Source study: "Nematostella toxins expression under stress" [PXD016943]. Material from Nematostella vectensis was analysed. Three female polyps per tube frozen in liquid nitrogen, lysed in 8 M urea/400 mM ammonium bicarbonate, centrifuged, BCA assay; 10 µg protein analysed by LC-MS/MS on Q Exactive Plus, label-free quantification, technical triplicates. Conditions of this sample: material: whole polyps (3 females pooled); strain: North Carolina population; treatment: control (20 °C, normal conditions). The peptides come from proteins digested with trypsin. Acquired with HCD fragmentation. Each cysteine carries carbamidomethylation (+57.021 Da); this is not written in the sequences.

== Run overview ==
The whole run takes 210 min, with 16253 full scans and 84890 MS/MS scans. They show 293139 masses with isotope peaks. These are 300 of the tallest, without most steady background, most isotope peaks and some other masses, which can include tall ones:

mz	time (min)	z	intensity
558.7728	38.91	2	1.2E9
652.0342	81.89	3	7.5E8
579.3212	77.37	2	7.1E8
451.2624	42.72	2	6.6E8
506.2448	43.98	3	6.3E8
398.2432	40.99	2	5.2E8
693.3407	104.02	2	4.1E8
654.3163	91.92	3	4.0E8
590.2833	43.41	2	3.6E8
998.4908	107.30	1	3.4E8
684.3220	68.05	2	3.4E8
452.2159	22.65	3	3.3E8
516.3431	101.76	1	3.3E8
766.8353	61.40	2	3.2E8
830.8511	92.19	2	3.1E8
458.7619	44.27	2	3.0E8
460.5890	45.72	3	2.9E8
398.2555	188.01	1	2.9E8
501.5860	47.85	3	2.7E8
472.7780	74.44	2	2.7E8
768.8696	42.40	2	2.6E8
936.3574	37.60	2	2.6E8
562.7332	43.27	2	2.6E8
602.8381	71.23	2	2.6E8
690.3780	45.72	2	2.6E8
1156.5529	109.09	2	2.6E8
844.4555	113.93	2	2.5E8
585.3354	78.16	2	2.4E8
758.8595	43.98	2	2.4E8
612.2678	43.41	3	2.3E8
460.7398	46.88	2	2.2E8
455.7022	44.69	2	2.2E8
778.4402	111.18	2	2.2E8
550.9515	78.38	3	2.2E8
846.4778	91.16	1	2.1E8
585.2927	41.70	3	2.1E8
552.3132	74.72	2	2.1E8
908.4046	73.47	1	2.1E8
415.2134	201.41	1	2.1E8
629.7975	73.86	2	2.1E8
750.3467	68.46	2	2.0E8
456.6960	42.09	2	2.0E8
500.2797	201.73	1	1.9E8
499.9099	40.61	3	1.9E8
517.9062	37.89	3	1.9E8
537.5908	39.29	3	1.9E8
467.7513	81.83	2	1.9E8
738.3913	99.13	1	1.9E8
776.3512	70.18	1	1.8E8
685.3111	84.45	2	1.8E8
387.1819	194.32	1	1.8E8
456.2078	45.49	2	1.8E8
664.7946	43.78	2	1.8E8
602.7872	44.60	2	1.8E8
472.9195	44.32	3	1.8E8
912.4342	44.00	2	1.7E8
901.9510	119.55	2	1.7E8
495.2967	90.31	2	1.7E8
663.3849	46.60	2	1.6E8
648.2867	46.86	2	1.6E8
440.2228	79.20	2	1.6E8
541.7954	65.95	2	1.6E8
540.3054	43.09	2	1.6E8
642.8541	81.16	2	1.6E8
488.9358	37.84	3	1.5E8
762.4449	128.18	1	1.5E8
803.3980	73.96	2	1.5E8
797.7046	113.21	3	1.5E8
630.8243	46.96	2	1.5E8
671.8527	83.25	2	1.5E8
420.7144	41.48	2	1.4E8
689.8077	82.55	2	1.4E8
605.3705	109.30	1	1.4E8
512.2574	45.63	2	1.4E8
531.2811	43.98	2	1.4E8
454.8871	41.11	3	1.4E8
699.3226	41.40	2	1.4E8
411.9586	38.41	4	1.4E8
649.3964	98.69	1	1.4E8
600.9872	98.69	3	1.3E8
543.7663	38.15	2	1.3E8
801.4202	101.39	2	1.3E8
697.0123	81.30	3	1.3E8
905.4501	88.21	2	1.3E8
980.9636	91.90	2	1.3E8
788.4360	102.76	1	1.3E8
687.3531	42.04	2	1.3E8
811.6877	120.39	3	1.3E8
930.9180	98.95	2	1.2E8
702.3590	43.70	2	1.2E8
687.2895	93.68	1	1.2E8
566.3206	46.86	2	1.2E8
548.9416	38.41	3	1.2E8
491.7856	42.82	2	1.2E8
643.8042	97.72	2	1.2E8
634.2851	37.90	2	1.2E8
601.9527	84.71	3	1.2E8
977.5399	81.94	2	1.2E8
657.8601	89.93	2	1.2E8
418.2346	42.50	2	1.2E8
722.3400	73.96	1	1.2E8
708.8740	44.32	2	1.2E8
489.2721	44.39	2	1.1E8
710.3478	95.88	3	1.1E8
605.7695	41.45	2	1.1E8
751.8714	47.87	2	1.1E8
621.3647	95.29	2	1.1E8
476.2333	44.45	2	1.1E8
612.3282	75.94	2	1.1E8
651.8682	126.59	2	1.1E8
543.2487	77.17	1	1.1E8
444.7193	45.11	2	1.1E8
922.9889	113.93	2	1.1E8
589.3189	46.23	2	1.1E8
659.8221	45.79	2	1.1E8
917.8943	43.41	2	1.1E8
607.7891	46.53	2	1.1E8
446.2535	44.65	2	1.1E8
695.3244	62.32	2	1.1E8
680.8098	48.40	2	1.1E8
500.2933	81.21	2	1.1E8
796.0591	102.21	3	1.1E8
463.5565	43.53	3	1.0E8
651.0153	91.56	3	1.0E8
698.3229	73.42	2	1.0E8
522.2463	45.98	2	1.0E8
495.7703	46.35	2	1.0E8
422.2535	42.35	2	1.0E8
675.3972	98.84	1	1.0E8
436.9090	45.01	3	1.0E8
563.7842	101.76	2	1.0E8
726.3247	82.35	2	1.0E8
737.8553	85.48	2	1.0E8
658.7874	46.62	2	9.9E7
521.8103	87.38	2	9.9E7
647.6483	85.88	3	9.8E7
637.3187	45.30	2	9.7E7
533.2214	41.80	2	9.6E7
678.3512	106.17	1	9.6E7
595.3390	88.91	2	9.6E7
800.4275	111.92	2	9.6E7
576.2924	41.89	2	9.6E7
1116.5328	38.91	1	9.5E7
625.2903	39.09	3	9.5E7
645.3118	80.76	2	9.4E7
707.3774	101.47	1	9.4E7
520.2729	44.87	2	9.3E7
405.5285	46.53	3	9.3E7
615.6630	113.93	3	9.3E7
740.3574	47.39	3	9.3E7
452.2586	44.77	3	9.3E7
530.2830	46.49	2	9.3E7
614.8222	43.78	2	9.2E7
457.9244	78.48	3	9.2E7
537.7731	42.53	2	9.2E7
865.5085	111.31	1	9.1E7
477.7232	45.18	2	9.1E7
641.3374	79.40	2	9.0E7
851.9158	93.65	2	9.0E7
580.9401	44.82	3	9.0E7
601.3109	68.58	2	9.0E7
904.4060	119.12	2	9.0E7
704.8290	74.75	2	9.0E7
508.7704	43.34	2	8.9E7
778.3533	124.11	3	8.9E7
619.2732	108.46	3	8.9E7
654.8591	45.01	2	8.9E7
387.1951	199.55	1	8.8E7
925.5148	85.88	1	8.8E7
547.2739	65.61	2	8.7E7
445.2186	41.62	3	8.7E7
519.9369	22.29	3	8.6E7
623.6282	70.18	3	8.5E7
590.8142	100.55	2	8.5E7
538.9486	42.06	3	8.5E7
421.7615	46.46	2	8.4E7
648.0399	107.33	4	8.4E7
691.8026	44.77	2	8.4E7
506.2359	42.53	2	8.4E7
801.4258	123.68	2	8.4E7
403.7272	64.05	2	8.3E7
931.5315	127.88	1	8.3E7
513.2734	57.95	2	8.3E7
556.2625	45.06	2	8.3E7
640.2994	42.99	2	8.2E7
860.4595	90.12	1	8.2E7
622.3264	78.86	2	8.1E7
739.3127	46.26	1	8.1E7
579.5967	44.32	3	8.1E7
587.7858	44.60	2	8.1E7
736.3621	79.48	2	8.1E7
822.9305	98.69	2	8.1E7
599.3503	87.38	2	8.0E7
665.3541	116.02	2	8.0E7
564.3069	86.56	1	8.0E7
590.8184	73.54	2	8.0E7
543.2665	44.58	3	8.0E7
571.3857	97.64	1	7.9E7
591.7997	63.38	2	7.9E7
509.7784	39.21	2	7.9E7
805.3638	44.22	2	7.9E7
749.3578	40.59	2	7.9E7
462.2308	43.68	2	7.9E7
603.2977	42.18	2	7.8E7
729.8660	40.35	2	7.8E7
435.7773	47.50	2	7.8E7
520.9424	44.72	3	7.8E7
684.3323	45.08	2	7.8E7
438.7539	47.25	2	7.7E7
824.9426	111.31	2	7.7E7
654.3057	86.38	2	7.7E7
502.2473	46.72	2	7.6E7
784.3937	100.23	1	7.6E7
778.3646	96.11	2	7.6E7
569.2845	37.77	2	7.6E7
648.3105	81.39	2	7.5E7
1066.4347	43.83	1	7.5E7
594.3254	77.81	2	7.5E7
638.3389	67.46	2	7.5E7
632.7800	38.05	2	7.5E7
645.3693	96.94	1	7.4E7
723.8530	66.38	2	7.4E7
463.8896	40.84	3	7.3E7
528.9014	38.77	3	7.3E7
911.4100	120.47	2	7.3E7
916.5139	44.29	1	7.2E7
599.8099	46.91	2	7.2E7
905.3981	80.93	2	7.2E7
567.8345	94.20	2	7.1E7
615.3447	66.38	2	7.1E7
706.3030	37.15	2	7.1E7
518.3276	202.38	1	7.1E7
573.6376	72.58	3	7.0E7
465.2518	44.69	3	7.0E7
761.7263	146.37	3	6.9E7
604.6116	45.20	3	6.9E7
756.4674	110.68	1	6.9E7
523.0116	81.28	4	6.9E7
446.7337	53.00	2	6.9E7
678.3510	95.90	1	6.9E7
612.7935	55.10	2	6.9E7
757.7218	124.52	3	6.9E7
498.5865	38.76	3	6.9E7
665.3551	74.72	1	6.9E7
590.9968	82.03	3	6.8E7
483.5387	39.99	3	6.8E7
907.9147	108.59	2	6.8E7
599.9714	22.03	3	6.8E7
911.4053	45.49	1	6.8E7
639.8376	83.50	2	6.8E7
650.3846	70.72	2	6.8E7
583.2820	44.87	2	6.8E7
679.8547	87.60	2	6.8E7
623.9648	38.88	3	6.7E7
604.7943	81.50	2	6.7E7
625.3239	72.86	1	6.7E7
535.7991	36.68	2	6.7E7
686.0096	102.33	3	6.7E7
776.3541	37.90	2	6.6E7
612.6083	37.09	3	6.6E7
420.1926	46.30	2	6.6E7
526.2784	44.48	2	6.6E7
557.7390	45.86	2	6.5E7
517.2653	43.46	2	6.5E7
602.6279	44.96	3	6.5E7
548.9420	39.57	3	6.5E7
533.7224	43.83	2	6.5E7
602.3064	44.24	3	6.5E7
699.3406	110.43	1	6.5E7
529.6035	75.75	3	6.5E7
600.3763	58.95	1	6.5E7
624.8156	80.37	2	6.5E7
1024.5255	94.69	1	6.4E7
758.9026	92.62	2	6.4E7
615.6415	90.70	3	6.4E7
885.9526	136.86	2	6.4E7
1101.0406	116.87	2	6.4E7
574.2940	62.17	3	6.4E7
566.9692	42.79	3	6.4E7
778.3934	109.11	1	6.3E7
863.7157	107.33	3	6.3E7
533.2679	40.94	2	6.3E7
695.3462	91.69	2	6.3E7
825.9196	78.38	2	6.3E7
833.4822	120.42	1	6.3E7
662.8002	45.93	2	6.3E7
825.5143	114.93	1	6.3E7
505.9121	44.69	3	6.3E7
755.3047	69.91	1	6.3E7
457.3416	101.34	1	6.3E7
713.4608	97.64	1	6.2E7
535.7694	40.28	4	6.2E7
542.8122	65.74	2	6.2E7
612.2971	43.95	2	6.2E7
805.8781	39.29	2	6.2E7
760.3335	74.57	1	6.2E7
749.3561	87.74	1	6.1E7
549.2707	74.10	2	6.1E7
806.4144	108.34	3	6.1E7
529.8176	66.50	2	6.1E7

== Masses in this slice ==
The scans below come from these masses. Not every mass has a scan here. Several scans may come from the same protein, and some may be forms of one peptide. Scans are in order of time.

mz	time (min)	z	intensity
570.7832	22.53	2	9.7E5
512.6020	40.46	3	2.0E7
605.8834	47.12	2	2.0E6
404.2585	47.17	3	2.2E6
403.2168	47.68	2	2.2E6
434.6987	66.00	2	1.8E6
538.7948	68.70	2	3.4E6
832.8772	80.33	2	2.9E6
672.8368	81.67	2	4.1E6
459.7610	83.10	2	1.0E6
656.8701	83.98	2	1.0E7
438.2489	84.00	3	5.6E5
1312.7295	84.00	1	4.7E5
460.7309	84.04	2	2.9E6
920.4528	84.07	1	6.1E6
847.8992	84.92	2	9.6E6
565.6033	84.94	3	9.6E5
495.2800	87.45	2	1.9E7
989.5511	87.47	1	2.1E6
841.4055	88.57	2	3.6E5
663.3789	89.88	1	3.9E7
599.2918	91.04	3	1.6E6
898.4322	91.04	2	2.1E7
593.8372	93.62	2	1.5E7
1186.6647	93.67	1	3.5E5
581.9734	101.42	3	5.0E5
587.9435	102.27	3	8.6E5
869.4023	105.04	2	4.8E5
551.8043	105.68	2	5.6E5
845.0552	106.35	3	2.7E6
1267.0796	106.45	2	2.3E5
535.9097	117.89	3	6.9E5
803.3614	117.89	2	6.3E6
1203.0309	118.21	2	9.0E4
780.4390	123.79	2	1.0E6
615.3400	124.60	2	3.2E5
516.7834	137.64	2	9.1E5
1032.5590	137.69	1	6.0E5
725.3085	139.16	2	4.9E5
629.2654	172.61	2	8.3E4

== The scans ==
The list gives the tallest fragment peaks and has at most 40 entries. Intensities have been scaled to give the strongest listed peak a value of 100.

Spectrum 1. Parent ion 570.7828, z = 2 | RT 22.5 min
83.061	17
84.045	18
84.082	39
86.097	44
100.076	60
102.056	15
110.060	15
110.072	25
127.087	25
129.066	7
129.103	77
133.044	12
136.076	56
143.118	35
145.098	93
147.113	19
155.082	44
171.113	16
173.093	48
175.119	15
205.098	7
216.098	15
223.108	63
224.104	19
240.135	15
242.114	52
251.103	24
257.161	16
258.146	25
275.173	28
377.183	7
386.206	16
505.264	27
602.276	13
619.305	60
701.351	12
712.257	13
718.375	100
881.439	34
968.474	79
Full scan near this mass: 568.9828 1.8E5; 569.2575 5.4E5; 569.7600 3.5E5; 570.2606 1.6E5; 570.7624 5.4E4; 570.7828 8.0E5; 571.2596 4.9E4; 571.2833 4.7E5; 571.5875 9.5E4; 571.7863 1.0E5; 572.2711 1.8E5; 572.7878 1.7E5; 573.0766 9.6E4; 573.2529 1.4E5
First choice: ATSYVNTEQK
How sure: 99%
Matched peaks:
84.045	imm. E-H2O
84.082	imm. K-NH3
102.056	imm. E
129.103	y1-H2O
136.076	imm. Y
145.098	a2
147.113	y1
155.082	b2-H2O
173.093	b2
216.098	int. NT
223.108	int. SY-CO
242.114	b3-H2O
251.103	int. SY
257.161	y2-H2O
258.146	y2-NH3
275.173	y2
377.183	int. YVN
386.206	y3-H2O
505.264	y4
602.276	y5-NH3
619.305	y5
701.351	y6-NH3
718.375	y6
881.439	y7
968.474	y8

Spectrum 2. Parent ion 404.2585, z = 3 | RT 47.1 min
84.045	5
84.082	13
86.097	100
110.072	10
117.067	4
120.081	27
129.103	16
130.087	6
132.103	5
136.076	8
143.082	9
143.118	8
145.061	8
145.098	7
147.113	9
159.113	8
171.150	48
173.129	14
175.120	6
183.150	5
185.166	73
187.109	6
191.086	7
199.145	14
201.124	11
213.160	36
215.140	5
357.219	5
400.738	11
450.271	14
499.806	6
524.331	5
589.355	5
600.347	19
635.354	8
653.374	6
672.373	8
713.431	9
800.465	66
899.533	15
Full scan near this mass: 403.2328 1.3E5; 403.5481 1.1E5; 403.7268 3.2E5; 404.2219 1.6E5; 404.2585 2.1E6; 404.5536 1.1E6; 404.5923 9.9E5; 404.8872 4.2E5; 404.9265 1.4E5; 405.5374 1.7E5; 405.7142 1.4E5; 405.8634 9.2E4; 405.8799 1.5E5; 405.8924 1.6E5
First choice: VLVVSIARPEK
How sure: 99%
Matched peaks:
84.045	imm. E-H2O
84.082	imm. K-NH3
86.097	imm. L/I
129.103	y1-H2O
130.087	y1-NH3
147.113	y1
171.150	int. VV-CO
173.129	int. SI-CO
185.166	a2
187.109	y3++
199.145	int. VV
201.124	int. SI
213.160	b2
357.219	y6++
400.738	y7++
450.271	y8++
499.806	y9++
600.347	y5
713.431	y6
800.465	y7
899.533	y8

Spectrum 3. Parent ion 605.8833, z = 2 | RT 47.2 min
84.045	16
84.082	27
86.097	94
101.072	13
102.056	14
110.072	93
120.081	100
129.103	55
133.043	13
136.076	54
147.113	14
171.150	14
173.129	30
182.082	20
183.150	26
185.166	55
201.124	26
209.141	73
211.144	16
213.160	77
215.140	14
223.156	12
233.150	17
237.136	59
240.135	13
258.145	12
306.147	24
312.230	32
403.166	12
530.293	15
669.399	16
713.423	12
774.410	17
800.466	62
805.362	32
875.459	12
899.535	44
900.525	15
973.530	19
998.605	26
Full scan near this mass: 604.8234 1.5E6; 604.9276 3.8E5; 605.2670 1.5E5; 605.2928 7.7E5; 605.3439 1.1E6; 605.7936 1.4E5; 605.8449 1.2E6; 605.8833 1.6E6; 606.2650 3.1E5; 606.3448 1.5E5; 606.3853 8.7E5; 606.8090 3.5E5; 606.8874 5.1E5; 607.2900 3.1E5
Same neutral mass as scan 2, at another charge and at about the same time. The peaks in common include that scan's b2, y1, y7 and y8.
First choice: VLVVSIARPEK
How sure: 99%
Matched peaks:
84.045	imm. E-H2O
84.082	imm. K-NH3
86.097	imm. L/I
102.056	imm. E
129.103	y1-H2O
147.113	y1
185.166	a2
213.160	b2
258.145	y2-H2O
312.230	b3
800.466	y7
899.535	y8
998.605	y9

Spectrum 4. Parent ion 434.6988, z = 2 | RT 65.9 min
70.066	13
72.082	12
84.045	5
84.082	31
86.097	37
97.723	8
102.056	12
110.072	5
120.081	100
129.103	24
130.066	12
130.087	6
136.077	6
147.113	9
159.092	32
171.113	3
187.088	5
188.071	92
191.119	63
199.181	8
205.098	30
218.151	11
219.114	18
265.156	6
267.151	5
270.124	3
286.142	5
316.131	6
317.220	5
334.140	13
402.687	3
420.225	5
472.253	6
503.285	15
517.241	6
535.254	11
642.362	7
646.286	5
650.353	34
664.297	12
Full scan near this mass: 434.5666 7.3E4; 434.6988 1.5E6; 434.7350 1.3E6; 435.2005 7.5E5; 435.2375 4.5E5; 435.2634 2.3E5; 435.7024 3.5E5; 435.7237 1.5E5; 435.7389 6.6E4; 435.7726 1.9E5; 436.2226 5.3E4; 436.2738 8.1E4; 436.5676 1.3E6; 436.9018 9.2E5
First choice: KGSFDEW
How sure: 98%
Matched peaks:
84.045	imm. E-H2O
84.082	imm. K-NH3
102.056	imm. E
120.081	imm. F
159.092	imm. W
187.088	y1-H2O
205.098	y1
316.131	y2-H2O
334.140	y2
420.225	b4
517.241	b5-H2O
535.254	b5
646.286	b6-H2O
664.297	b6

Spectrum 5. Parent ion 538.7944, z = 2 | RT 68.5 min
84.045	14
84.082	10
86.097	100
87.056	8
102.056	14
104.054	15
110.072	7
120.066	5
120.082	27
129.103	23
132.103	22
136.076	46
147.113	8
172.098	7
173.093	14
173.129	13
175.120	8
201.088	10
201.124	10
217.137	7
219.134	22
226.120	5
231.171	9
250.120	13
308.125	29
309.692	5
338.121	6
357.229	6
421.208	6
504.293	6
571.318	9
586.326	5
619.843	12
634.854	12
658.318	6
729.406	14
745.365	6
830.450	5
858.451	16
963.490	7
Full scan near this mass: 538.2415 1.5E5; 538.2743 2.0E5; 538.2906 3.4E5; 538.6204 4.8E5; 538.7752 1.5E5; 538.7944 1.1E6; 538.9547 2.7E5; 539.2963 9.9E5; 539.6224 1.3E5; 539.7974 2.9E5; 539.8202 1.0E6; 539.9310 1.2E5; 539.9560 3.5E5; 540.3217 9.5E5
First choice: ISRFPQESL
How sure: 99%
Matched peaks:
84.045	imm. E-H2O
86.097	imm. L/I
102.056	imm. E
120.082	imm. F
132.103	y1
173.129	a2
201.124	b2
219.134	y2
226.120	int. PQ
357.229	b3
504.293	b4
729.406	b6
830.450	a7
858.451	b7
963.490	y8

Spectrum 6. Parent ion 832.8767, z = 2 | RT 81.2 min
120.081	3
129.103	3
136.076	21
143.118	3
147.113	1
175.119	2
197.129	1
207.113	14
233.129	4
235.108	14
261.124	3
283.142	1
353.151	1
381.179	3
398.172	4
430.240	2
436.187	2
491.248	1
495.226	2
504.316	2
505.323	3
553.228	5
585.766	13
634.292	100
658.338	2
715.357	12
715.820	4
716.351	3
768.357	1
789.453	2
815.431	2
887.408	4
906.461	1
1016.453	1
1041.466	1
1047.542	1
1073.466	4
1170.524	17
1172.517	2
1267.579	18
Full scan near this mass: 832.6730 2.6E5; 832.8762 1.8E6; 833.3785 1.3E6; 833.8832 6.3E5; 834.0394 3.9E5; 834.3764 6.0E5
First choice: SFYPPGEGDGPMGPTR
How sure: 99%
Matched peaks:
120.081	imm. F
136.076	imm. Y
175.119	y1
207.113	a2
233.129	int. YP-CO
235.108	b2
261.124	int. YP
381.179	int. PPGE
398.172	b3
430.240	y4
495.226	b4
553.228	int. PPGEGD
585.766	y12++
634.292	y13++
658.338	y6
715.357	y7
715.820	y14++
887.408	y9
1016.453	y10
1073.466	y11
1170.524	y12
1267.579	y13

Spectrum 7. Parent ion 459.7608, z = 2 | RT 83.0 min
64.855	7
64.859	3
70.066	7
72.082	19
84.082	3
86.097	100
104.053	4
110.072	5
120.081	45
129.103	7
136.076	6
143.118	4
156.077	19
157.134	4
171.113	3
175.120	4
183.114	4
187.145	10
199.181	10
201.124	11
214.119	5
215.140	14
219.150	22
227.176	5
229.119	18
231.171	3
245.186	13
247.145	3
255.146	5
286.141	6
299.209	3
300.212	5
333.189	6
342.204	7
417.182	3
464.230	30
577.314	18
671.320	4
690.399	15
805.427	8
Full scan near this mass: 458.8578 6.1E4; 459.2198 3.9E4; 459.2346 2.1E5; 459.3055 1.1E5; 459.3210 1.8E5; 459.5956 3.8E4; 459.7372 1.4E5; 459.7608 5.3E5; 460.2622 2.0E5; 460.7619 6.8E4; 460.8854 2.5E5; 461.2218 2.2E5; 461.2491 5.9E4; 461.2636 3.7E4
First choice: LDLIMTGR
How sure: 99%
Matched peaks:
86.097	imm. L/I
104.053	imm. M
175.120	y1
199.181	int. LI-CO
201.124	a2
227.176	int. LI
229.119	b2
333.189	y3
342.204	b3
464.230	y4
577.314	y5
690.399	y6
805.427	y7

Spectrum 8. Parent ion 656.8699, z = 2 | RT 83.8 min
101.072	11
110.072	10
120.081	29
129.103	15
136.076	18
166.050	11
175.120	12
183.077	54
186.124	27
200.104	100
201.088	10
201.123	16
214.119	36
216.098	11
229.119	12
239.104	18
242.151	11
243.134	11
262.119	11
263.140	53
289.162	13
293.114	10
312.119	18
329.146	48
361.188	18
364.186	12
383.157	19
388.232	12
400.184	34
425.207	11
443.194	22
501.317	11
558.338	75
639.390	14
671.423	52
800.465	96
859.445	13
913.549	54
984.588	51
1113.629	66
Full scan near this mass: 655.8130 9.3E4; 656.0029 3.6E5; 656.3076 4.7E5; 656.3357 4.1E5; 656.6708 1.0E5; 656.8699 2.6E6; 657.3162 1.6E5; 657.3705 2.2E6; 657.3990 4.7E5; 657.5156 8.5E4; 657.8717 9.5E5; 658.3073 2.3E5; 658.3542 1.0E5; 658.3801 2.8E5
First choice: AQEAIEIGLVNR
How sure: 99%
Matched peaks:
101.072	imm. Q
175.120	y1
183.077	b2-NH3
186.124	int. VN-CO
200.104	b2
201.088	int. EA
214.119	int. VN
243.134	int. IE
289.162	y2
312.119	b3-NH3
329.146	b3
383.157	b4-NH3
388.232	y3
400.184	b4
501.317	y4
558.338	y5
671.423	y6
800.465	y7
913.549	y8
984.588	y9
1113.629	y10

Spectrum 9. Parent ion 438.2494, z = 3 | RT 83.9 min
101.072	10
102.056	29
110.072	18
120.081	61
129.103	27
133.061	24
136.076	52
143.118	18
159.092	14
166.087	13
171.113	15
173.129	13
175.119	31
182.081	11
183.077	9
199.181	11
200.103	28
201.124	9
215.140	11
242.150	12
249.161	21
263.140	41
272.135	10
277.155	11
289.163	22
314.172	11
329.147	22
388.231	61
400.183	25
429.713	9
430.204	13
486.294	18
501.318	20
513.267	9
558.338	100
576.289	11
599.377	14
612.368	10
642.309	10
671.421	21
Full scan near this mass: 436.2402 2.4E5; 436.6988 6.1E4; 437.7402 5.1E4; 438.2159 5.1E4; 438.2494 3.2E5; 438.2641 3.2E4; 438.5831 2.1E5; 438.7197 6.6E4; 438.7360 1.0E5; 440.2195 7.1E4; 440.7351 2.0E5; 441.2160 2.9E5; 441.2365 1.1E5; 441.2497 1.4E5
Same neutral mass as scan 8, in a different charge state and at about the same time. Shared peaks include scan 8's b3, b4, y1, y2, y3, y4, y5 and y6.
First choice: AQEAIEIGLVNR
How sure: 99%
Matched peaks:
101.072	imm. Q
102.056	imm. E
143.118	int. IG-CO
171.113	int. IG
175.119	y1
183.077	b2-NH3
200.103	b2
272.135	y2-NH3
289.163	y2
314.172	int. EAI
329.147	b3
388.231	y3
400.183	b4
501.318	y4
513.267	b5
558.338	y5
642.309	b6
671.421	y6

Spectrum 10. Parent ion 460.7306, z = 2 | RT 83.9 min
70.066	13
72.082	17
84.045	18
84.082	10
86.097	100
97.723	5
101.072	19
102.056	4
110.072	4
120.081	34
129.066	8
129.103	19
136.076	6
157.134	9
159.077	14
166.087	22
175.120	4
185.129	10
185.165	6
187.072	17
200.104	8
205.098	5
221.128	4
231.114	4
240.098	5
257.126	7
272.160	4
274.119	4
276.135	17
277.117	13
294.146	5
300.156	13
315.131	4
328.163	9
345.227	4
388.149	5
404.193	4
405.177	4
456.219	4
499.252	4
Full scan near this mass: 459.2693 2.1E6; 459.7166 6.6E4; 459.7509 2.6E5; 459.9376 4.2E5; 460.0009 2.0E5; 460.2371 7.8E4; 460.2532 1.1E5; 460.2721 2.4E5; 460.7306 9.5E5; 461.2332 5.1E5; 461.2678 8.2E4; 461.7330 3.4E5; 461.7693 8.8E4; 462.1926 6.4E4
First choice: DAIAGAQQF
How sure: 99%
Matched peaks:
84.045	imm. Q-NH3
86.097	imm. L/I
101.072	imm. Q
120.081	imm. F
129.066	int. AG
157.134	int. AI-CO
159.077	a2
166.087	y1
185.129	int. AI
187.072	b2
200.104	int. AQ
257.126	int. QQ
272.160	a3
276.135	y2-H2O
277.117	y2-NH3
294.146	y2
300.156	b3
328.163	int. AQQ
404.193	y3-H2O
405.177	y3-NH3
499.252	b6

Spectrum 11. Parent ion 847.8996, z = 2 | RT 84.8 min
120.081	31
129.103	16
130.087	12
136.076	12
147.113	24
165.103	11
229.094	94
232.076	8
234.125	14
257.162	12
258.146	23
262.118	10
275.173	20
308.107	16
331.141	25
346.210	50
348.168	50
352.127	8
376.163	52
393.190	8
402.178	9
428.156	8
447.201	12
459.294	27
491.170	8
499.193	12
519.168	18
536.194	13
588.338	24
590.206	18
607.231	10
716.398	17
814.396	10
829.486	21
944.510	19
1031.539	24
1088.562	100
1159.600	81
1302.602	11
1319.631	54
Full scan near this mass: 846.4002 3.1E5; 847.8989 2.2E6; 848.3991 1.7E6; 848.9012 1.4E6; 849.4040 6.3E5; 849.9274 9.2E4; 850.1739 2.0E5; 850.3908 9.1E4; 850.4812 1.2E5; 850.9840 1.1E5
First choice: GGNFCAGSDLQELAQK
How sure: 99%
Matched peaks:
120.081	imm. F
129.103	y1-H2O
130.087	y1-NH3
147.113	y1
229.094	b3
232.076	int. CA
234.125	int. NF-CO
257.162	y2-H2O
258.146	y2-NH3
262.118	int. NF
275.173	y2
308.107	int. FC
346.210	y3
348.168	a4
376.163	b4
459.294	y4
519.168	b5-NH3
536.194	b5
588.338	y5
590.206	b6-NH3
607.231	b6
716.398	y6
829.486	y7
944.510	y8
1031.539	y9
1088.562	y10
1159.600	y11
1302.602	y12-NH3
1319.631	y12

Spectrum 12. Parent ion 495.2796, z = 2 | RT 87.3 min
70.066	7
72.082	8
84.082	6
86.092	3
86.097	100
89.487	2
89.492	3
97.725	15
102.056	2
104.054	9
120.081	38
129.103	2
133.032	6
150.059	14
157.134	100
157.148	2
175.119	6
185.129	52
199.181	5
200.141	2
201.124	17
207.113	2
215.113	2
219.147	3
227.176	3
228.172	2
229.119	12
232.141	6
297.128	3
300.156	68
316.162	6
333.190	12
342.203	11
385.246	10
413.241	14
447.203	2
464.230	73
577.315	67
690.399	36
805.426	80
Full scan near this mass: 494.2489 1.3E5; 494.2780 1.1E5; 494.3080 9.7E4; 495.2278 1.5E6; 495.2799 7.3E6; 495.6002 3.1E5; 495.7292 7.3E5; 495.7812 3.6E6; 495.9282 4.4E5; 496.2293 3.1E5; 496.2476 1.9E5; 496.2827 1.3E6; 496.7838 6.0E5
Against scan 7, the neutral mass is about 71.04 Da heavier. The peaks in common include that scan's y1, y3, y4, y5, y6 and y7. Shifted by that mass: scan 7's b2 to 300.156 (b3 here), b3 to 413.241 (b4 here).
First choice: ALDLIMTGR
How sure: 99%
Matched peaks:
86.097	imm. L/I
104.054	imm. M
157.134	a2
175.119	y1
185.129	b2
199.181	int. LI-CO
201.124	int. LD-CO
215.113	y2-NH3
227.176	int. LI
229.119	int. LD
232.141	y2
300.156	b3
316.162	y3-NH3
333.190	y3
342.203	int. LDL
385.246	a4
413.241	b4
447.203	y4-NH3
464.230	y4
577.315	y5
690.399	y6
805.426	y7

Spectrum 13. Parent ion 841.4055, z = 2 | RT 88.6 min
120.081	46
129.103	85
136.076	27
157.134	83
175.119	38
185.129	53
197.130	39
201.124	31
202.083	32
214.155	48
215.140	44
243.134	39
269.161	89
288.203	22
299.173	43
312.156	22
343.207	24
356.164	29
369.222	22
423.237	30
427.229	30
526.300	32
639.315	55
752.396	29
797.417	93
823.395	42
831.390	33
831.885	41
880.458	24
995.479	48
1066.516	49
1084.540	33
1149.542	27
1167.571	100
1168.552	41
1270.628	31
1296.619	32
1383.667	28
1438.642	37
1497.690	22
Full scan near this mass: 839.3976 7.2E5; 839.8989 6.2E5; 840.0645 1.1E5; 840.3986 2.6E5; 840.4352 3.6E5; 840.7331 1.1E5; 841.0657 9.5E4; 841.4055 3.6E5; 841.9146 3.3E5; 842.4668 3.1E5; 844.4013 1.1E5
First choice: AINSETADQLSETFR
How sure: 90%
Matched peaks:
120.081	imm. F
157.134	a2
175.119	y1
185.129	b2
201.124	int. LS
202.083	int. NS
299.173	b3
423.237	y3
639.315	y5
752.396	y6
880.458	y7
995.479	y8
1066.516	y9
1167.571	y10
1296.619	y11
1497.690	y13

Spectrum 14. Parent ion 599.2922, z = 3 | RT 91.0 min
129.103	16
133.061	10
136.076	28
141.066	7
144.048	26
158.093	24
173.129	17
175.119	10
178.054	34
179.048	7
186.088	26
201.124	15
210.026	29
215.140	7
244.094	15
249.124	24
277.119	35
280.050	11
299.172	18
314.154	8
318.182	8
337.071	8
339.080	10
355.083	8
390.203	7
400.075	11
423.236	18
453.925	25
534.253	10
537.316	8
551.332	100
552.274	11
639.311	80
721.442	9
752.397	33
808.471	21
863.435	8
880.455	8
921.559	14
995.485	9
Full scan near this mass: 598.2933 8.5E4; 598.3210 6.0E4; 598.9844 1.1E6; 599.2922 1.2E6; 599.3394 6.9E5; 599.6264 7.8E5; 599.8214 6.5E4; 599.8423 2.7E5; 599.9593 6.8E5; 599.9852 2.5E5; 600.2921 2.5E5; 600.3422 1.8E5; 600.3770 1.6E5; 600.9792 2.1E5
Relative to scan 13, this peptide measures about 114.06 Da heavier. Recurring here: scan 13's y1, y3, y5, y6, y7 and y8.
First choice: NAINSETADQLSETFR
How sure: 99%
Matched peaks:
158.093	a2
175.119	y1
186.088	b2
299.172	b3
423.236	y3
552.274	y4
639.311	y5
752.397	y6
863.435	y7-NH3
880.455	y7
995.485	y8

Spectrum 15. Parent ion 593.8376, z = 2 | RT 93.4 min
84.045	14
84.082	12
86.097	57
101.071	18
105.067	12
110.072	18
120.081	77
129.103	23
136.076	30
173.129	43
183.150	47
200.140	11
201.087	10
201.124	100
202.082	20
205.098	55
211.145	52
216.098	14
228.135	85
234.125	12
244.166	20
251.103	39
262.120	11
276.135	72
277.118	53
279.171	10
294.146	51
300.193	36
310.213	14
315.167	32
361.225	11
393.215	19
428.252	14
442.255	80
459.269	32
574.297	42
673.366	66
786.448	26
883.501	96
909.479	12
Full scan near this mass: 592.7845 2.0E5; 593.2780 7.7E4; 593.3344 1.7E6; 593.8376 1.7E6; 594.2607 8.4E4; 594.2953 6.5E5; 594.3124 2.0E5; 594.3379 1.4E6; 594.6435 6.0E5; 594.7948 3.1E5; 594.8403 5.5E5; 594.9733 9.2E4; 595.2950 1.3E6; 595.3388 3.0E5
First choice: FGVPLVDGGAVR
How sure: 99%
Matched peaks:
86.097	imm. L/I
120.081	imm. F
205.098	b2
228.135	int. GAV
310.213	int. VPL
442.255	y9++
459.269	y5
574.297	y6
673.366	y7
786.448	y8
883.501	y9

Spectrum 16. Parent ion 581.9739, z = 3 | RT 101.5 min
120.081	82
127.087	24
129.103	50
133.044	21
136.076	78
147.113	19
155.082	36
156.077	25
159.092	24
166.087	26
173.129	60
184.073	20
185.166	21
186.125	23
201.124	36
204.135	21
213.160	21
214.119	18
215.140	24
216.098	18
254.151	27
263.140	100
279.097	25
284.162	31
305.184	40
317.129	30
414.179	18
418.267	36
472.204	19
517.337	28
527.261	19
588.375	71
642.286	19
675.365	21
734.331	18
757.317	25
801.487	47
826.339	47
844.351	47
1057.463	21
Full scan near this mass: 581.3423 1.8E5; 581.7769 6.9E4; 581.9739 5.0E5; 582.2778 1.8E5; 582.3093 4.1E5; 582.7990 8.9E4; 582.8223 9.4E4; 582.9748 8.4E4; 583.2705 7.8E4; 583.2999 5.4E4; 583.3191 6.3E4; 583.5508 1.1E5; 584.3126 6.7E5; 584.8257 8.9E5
First choice: HFEIDDSVNVAVLTGK
How sure: 99%
Matched peaks:
120.081	imm. F
129.103	y1-H2O
147.113	y1
185.166	int. VL-CO
186.125	y2-H2O
201.124	y4-NH3++
204.135	y2
213.160	int. VL
214.119	int. VN
215.140	int. LT
305.184	y3
414.179	b3
418.267	y4
517.337	y5
527.261	b4
588.375	y6
642.286	b5
757.317	b6
801.487	y8
826.339	b7-H2O
844.351	b7
1057.463	b9

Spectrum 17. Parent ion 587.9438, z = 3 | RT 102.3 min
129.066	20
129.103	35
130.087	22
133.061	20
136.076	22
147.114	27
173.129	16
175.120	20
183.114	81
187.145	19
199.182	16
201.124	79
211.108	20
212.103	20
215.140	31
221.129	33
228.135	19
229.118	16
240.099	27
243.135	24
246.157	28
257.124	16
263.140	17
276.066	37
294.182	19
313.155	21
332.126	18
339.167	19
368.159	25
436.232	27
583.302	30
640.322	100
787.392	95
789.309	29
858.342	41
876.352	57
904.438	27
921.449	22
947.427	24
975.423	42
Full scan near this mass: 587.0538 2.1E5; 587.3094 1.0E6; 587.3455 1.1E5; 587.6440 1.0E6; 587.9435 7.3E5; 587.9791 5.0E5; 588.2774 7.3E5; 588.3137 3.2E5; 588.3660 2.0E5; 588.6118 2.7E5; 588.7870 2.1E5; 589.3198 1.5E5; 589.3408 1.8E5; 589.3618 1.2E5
First choice: RVCEEDSVFGFFNR
How sure: 99%
Matched peaks:
175.120	y1
436.232	y3
583.302	y4
640.322	y5
787.392	y6
858.342	b7-H2O
876.352	b7
947.427	a8
975.423	b8

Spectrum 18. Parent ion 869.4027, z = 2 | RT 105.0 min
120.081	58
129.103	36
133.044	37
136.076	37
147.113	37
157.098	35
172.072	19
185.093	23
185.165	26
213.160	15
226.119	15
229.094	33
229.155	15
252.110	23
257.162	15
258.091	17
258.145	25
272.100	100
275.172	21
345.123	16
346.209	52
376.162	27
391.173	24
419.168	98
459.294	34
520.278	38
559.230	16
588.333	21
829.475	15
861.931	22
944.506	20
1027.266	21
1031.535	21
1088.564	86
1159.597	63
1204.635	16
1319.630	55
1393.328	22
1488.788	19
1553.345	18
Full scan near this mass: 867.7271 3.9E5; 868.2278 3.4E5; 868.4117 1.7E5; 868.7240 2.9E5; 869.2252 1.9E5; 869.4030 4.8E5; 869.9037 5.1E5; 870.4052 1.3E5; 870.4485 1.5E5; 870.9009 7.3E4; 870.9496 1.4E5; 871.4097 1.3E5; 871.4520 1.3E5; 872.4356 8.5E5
Against scan 11, this peptide measures about 43.01 Da heavier. Recurring here: that scan's y4, y5, y7, y8, y9, y10, y11 and y12. Shifted by that mass: that scan's b3 to 272.100, b4 to 419.168.
First choice: [Carbamyl]-GGNFCAGSDLQELAQK
How sure: 85%
Other contenders: none of these (prob. 15%)
Matched peaks:
120.081	imm. F
129.103	y1-H2O
133.044	imm. C(cam)
147.113	y1
172.072	int. GN
257.162	y2-H2O
258.145	y2-NH3
272.100	b3
275.172	y2
346.209	y3
391.173	a4
419.168	b4
459.294	y4
588.333	y5
829.475	y7
944.506	y8
1031.535	y9
1088.564	y10
1159.597	y11
1319.630	y12

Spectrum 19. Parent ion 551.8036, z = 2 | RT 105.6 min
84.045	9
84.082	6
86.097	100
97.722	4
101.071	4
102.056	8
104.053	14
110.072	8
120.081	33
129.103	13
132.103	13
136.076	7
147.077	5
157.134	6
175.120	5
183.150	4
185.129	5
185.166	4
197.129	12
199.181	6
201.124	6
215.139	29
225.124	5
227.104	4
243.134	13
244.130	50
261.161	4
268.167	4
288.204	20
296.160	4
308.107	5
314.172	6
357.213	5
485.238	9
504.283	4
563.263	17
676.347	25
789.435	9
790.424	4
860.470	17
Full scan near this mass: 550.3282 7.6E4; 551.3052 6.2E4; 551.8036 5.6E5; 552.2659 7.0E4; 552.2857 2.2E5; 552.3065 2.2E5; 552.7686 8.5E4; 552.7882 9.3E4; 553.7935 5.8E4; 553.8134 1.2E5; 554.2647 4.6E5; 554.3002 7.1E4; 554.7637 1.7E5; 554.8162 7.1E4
First choice: ELALLCDLR
How sure: 99%
Matched peaks:
84.045	imm. E-H2O
86.097	imm. L/I
102.056	a1
157.134	int. LA-CO
175.120	y1
185.129	int. LA
215.139	a2
225.124	b2-H2O
243.134	b2
288.204	y2
296.160	b3-H2O
314.172	b3
563.263	y4
676.347	y5
789.435	y6
860.470	y7

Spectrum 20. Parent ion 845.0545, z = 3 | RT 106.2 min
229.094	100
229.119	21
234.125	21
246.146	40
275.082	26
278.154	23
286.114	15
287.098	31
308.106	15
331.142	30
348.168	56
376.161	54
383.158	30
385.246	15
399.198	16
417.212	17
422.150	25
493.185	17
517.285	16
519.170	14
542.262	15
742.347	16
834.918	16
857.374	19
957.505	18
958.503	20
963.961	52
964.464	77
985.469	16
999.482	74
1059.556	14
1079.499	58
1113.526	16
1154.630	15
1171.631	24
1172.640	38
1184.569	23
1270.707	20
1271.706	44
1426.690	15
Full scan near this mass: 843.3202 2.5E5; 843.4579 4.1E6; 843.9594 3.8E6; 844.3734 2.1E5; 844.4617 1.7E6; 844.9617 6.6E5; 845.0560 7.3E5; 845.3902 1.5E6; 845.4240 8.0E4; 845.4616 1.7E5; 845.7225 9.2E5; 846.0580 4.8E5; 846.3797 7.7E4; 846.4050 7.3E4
Relative to scan 11, the neutral mass is about 838.36 Da heavier. Shared peaks include that scan's b3 and b4. Moved by the same mass: scan 11's y1 to 985.469 (y8 here), y2 to 1113.526 (y9 here), y3 to 1184.569 (y10 here), y5 to 1426.690 (y12 here).
First choice: GGNFCAGSDLQELAQKDAETYMK
How sure: 99%
Matched peaks:
229.094	b3
229.119	int. DL
278.154	y2
308.106	int. FC
348.168	a4
376.161	b4
422.150	int. NFC
493.185	int. NFCA
519.170	b5-NH3
542.262	y4
742.347	y6
857.374	y7
963.961	y17++
964.464	y17++ M+1
985.469	y8
999.482	y18++
1079.499	y19++
1113.526	y9
1184.569	y10
1426.690	y12

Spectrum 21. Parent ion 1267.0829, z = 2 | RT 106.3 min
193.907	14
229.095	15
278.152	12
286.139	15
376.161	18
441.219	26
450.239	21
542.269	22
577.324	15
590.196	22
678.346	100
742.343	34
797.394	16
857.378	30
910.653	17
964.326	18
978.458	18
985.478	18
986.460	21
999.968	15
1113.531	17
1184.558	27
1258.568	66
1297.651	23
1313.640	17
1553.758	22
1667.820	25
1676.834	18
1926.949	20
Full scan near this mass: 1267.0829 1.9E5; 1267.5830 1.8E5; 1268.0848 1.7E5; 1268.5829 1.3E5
Same neutral mass as scan 20, at another charge and at about the same time. The peaks in common include that scan's b4, y2, y4, y6, y7, y8, y9 and y10.
First choice: GGNFCAGSDLQELAQKDAETYMK
How sure: 99%
Matched peaks:
229.095	b3
278.152	y2
376.161	b4
441.219	y3
542.269	y4
590.196	b6-NH3
742.343	y6
857.378	y7
985.478	y8
1113.531	y9
1184.558	y10
1258.568	precursor-NH3++
1297.651	y11
1667.820	y14
1926.949	y17

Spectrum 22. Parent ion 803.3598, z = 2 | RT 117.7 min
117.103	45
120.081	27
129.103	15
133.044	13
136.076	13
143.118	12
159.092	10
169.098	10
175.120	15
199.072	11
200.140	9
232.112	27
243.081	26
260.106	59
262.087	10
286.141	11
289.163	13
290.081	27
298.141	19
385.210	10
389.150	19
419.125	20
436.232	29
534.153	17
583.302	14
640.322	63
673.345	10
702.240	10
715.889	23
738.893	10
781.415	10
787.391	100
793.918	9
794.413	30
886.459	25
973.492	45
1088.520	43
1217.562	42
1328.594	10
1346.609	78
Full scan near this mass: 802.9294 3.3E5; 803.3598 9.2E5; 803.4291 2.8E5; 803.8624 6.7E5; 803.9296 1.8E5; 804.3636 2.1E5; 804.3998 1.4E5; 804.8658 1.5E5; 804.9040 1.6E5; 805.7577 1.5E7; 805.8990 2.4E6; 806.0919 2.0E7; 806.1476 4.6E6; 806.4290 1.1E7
Against scan 17, the neutral mass is about 156.10 Da lighter. Recurring here: scan 17's y1, y3, y4, y5 and y6.
First choice: VCEEDSVFGFFNR
How sure: 99%
Matched peaks:
120.081	imm. F
133.044	imm. C(cam)
175.120	y1
232.112	a2
260.106	b2
262.087	int. CE-CO
289.163	y2
290.081	int. CE
389.150	b3
419.125	int. CEE
436.232	y3
534.153	int. CEED
583.302	y4
640.322	y5
702.240	b6-H2O
787.391	y6
886.459	y7
973.492	y8
1088.520	y9
1217.562	y10
1328.594	y11-H2O
1346.609	y11

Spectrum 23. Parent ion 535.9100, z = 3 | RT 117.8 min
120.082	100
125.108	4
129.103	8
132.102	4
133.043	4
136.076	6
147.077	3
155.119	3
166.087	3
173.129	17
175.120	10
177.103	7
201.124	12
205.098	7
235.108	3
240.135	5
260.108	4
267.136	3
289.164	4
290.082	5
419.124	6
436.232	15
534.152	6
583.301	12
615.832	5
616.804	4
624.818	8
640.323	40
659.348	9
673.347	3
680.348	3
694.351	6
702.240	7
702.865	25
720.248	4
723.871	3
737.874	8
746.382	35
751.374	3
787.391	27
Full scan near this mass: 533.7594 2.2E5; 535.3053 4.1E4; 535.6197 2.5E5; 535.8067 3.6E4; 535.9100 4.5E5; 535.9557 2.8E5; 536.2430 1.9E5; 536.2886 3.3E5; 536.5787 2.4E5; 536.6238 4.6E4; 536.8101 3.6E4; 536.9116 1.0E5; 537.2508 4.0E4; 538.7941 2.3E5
Same neutral mass as scan 22, at another charge and at about the same time. Recurring here: that scan's b2, y1, y2, y3, y4, y5 and y6.
First choice: VCEEDSVFGFFNR
How sure: 99%
Matched peaks:
120.082	imm. F
133.043	imm. C(cam)
175.120	y1
177.103	int. FG-CO
205.098	int. FG
260.108	b2
289.164	y2
290.082	int. CE
419.124	int. CEE
436.232	y3
534.152	int. CEED
583.301	y4
640.323	y5
702.240	b6-H2O
720.248	b6
787.391	y6

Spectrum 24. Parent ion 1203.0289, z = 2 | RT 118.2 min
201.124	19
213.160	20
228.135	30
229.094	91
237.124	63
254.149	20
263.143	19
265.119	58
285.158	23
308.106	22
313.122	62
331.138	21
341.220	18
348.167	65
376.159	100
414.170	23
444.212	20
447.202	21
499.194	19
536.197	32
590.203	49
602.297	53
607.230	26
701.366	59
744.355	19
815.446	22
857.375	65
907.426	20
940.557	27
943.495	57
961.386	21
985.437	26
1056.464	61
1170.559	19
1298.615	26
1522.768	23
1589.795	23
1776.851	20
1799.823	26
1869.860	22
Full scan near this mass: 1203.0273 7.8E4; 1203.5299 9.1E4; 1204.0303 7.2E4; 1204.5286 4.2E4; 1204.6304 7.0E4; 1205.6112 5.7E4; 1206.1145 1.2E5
Compared with scan 20, this peptide measures about 128.10 Da lighter. The peaks in common include scan 20's b3 and b4. Shifted by that mass: that scan's y4 to 414.170 (y3 here), y8 to 857.375 (y7 here), y9 to 985.437 (y8 here), y10 to 1056.464 (y9 here).
First choice: GGNFCAGSDLQELAQKDAETYM
How sure: 90%
Matched peaks:
229.094	b3
237.124	int. TY-CO
265.119	int. TY
308.106	int. FC
313.122	y2
348.167	a4
376.159	b4
414.170	y3
444.212	int. SDLQ
536.197	b5
590.203	b6-NH3
607.230	b6
857.375	y7
961.386	b10-H2O
985.437	y8
1056.464	y9
1869.860	y17

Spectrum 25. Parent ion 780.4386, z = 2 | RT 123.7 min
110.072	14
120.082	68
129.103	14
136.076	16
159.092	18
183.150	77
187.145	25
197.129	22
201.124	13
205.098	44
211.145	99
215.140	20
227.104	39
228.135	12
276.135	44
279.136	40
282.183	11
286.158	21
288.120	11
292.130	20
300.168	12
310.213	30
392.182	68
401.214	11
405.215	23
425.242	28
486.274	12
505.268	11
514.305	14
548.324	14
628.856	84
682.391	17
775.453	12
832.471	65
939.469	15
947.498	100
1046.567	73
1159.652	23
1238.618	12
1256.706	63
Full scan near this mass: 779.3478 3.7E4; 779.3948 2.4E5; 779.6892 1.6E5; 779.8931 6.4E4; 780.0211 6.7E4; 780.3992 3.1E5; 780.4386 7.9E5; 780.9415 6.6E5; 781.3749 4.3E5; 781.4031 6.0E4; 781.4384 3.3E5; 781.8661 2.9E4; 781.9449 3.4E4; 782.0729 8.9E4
Against scan 15, this peptide measures about 373.20 Da heavier. The peaks in common include that scan's b2. Shifted by that mass: that scan's y5 to 832.471 (y8 here), y6 to 947.498 (y9 here), y7 to 1046.567 (y10 here), y8 to 1159.652 (y11 here), y9 to 1256.706 (y12 here).
First choice: FGVPLVDGGAVRLPY
How sure: 99%
Matched peaks:
120.082	imm. F
136.076	imm. Y
183.150	int. PL-CO
197.129	int. VP
205.098	b2
211.145	int. PL
228.135	int. GAV
279.136	y2
286.158	b3-H2O
310.213	int. VPL
425.242	int. PLVD
514.305	b5
548.324	y4
628.856	y12++
775.453	y7
832.471	y8
947.498	y9
1046.567	y10
1159.652	y11
1256.706	y12

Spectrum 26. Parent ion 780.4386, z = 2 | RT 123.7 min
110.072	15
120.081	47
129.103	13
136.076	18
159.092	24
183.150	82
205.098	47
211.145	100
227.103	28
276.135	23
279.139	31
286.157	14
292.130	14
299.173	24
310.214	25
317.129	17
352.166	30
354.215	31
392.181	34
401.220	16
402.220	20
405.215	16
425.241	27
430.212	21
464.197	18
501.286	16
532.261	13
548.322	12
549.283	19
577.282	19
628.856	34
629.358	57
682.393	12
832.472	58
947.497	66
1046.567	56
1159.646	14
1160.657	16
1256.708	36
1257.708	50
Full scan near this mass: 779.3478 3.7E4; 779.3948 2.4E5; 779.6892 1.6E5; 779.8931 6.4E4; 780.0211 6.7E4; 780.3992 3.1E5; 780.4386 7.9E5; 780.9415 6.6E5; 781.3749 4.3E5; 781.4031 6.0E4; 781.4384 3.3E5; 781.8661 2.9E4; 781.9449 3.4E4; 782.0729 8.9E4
The same precursor as scan 25 and at about the same time. Shared peaks include scan 25's b2, y4, y8, y9, y10, y11, y12 and y12++.
First choice: FGVPLVDGGAVRLPY
How sure: 99%
Matched peaks:
120.081	imm. F
136.076	imm. Y
205.098	b2
286.157	b3-H2O
310.214	int. VPL
401.220	b4
425.241	int. PLVD
548.322	y4
628.856	y12++
832.472	y8
947.497	y9
1046.567	y10
1159.646	y11
1160.657	y11 M+1
1256.708	y12
1257.708	y12 M+1

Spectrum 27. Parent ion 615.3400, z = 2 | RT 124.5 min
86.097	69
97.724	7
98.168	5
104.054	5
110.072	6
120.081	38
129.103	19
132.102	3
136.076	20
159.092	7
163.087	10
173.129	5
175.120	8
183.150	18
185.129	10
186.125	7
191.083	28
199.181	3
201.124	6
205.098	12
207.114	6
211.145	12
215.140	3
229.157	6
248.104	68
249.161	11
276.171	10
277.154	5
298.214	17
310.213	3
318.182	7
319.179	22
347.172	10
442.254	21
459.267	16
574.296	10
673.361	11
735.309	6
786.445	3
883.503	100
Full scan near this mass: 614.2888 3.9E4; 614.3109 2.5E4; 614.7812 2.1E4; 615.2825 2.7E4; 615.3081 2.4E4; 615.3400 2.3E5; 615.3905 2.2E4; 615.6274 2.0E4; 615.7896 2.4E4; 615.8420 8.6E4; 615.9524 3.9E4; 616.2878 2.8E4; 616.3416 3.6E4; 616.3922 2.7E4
Relative to scan 15, the neutral mass is about 43.00 Da heavier. Recurring here: scan 15's y5, y6, y7, y8, y9 and y9++. Shifted by that mass: scan 15's b2 to 248.104.
First choice: [Carbamyl]-FGVPLVDGGAVR
How sure: 85%
Other contenders: none of these (prob. 15%)
Matched peaks:
86.097	imm. L/I
120.081	imm. F
163.087	a1
175.120	y1
183.150	int. PL-CO
191.083	b1
211.145	int. PL
248.104	b2
310.213	int. VPL
319.179	a3
347.172	b3
442.254	y9++
459.267	y5
574.296	y6
673.361	y7
786.445	y8
883.503	y9

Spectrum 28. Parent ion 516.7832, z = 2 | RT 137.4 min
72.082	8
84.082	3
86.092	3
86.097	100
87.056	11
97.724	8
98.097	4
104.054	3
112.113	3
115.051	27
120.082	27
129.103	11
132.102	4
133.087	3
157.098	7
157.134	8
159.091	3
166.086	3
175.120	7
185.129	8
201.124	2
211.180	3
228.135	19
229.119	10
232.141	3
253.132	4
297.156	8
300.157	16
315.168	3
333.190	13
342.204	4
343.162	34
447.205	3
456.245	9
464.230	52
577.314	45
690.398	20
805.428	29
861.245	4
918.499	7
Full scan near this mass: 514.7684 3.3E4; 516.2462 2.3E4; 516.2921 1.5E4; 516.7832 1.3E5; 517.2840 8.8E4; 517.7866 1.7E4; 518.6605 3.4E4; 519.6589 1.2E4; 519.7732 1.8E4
Relative to scan 12, the neutral mass is about 43.01 Da heavier. The peaks in common include that scan's y1, y2, y3, y4, y5, y6 and y7. Moved by the same mass: that scan's b2 to 228.135, b3 to 343.162, b4 to 456.245.
First choice: [Carbamyl]-ALDLIMTGR
How sure: 90%
Matched peaks:
86.097	imm. L/I
87.056	a1
104.054	imm. M
115.051	b1
175.120	y1
201.124	int. LD-CO
228.135	b2
229.119	int. LD
232.141	y2
315.168	a3
333.190	y3
342.204	int. LDL
343.162	b3
447.205	y4-NH3
456.245	b4
464.230	y4
577.314	y5
690.398	y6
805.428	y7

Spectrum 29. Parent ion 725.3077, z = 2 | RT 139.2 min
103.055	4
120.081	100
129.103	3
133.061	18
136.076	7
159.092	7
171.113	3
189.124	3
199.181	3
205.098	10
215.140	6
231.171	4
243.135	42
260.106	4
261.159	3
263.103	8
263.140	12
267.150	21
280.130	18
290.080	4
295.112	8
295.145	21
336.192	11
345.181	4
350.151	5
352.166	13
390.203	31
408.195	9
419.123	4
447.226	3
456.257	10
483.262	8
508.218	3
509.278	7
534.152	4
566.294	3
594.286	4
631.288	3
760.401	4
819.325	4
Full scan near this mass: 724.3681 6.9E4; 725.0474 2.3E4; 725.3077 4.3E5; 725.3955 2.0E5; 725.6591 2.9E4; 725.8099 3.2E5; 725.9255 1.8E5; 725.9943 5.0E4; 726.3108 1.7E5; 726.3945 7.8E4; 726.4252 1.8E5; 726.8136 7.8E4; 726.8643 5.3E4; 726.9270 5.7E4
Against scan 22, the neutral mass is about 156.10 Da lighter. The peaks in common include scan 22's b2. Moved by the same mass: that scan's y2 to 133.061 (y1 here), y3 to 280.130 (y2 here), y6 to 631.288 (y5 here).
First choice: VCEEDSVFGFFN
How sure: 70%
Other contenders: none of these (prob. 30%)
Matched peaks:
120.081	imm. F
133.061	y1
260.106	b2
263.103	y2-NH3
280.130	y2
352.166	int. FGF
419.123	int. CEE
534.152	int. CEED
631.288	y5
819.325	b7

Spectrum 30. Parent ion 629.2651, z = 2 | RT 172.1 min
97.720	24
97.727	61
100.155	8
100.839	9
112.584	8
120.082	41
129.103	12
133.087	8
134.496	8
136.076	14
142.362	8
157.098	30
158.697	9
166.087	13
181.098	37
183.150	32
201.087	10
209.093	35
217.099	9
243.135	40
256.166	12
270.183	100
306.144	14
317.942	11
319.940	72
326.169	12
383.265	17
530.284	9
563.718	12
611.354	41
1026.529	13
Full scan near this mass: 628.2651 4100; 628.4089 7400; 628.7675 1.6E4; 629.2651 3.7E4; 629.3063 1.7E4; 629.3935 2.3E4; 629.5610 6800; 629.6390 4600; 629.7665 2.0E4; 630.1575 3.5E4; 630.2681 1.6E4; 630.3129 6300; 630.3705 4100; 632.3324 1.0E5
First choice: none found

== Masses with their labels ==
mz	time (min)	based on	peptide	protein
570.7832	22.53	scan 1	ATSYVNTEQK	Uncharacterized protein (A7SWZ6)
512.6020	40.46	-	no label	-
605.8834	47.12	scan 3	VLVVSIARPEK	Uncharacterized protein (A7SWZ6)
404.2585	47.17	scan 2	VLVVSIARPEK	Uncharacterized protein (A7SWZ6)
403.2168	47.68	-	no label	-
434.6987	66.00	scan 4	KGSFDEW	Uncharacterized protein (A7SWZ6)
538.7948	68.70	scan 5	ISRFPQESL	Uncharacterized protein (A7SWZ6)
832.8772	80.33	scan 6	SFYPPGEGDGPMGPTR	Uncharacterized protein (A7SWZ6)
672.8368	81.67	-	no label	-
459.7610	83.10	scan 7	LDLIMTGR	Uncharacterized protein (A7SWZ6)
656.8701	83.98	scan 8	AQEAIEIGLVNR	Uncharacterized protein (A7SWZ6)
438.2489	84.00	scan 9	AQEAIEIGLVNR	Uncharacterized protein (A7SWZ6)
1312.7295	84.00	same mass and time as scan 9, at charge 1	AQEAIEIGLVNR	Uncharacterized protein (A7SWZ6)
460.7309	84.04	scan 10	DAIAGAQQF	Uncharacterized protein (A7SWZ6)
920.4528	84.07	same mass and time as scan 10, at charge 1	DAIAGAQQF	Uncharacterized protein (A7SWZ6)
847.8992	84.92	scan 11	GGNFCAGSDLQELAQK	Uncharacterized protein (A7SWZ6)
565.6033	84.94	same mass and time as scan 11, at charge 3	GGNFCAGSDLQELAQK	Uncharacterized protein (A7SWZ6)
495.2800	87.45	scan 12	ALDLIMTGR	Uncharacterized protein (A7SWZ6)
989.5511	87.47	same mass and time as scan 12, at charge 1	ALDLIMTGR	Uncharacterized protein (A7SWZ6)
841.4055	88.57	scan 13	AINSETADQLSETFR	Uncharacterized protein (A7SWZ6)
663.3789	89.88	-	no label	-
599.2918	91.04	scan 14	NAINSETADQLSETFR	Uncharacterized protein (A7SWZ6)
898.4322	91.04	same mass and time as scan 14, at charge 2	NAINSETADQLSETFR	Uncharacterized protein (A7SWZ6)
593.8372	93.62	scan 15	FGVPLVDGGAVR	Uncharacterized protein (A7SWZ6)
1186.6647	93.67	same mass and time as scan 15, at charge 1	FGVPLVDGGAVR	Uncharacterized protein (A7SWZ6)
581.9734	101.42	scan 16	HFEIDDSVNVAVLTGK	Uncharacterized protein (A7SWZ6)
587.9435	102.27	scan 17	RVCEEDSVFGFFNR	Uncharacterized protein (A7SWZ6)
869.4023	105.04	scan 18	[Carbamyl]-GGNFCAGSDLQELAQK	Uncharacterized protein (A7SWZ6)
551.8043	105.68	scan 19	ELALLCDLR	Uncharacterized protein (A7SWZ6)
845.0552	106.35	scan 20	GGNFCAGSDLQELAQKDAETYMK	Uncharacterized protein (A7SWZ6)
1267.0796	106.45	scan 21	GGNFCAGSDLQELAQKDAETYMK	Uncharacterized protein (A7SWZ6)
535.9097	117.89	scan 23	VCEEDSVFGFFNR	Uncharacterized protein (A7SWZ6)
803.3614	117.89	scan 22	VCEEDSVFGFFNR	Uncharacterized protein (A7SWZ6)
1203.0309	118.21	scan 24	GGNFCAGSDLQELAQKDAETYM	Uncharacterized protein (A7SWZ6)
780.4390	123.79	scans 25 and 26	FGVPLVDGGAVRLPY	Uncharacterized protein (A7SWZ6)
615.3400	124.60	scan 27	[Carbamyl]-FGVPLVDGGAVR	Uncharacterized protein (A7SWZ6)
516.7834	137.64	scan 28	[Carbamyl]-ALDLIMTGR	Uncharacterized protein (A7SWZ6)
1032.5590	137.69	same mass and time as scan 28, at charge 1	[Carbamyl]-ALDLIMTGR	Uncharacterized protein (A7SWZ6)
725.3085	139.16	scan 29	VCEEDSVFGFFN (uncertain)	Uncharacterized protein (A7SWZ6), if the peptide is right
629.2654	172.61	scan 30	no label	-

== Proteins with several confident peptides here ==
- Scans 1, 2, 3, 4, 5, 6, 7, 8, 9, 10, 11, 12, 13, 14, 15, 16, 17, 18, 19, 20, 21, 22, 23, 24, 25, 26, 27 and 28: 20 peptides of Uncharacterized protein (NEMVEDRAFT_v1g175175, A7SWZ6). These scans cover residues 26-35, 38-48, 50-120, 141-162, 164-178, 185-193, 197-208, 226-234, 270-278 and 285-291 of its 291 residues. Scan 29 may belong here too.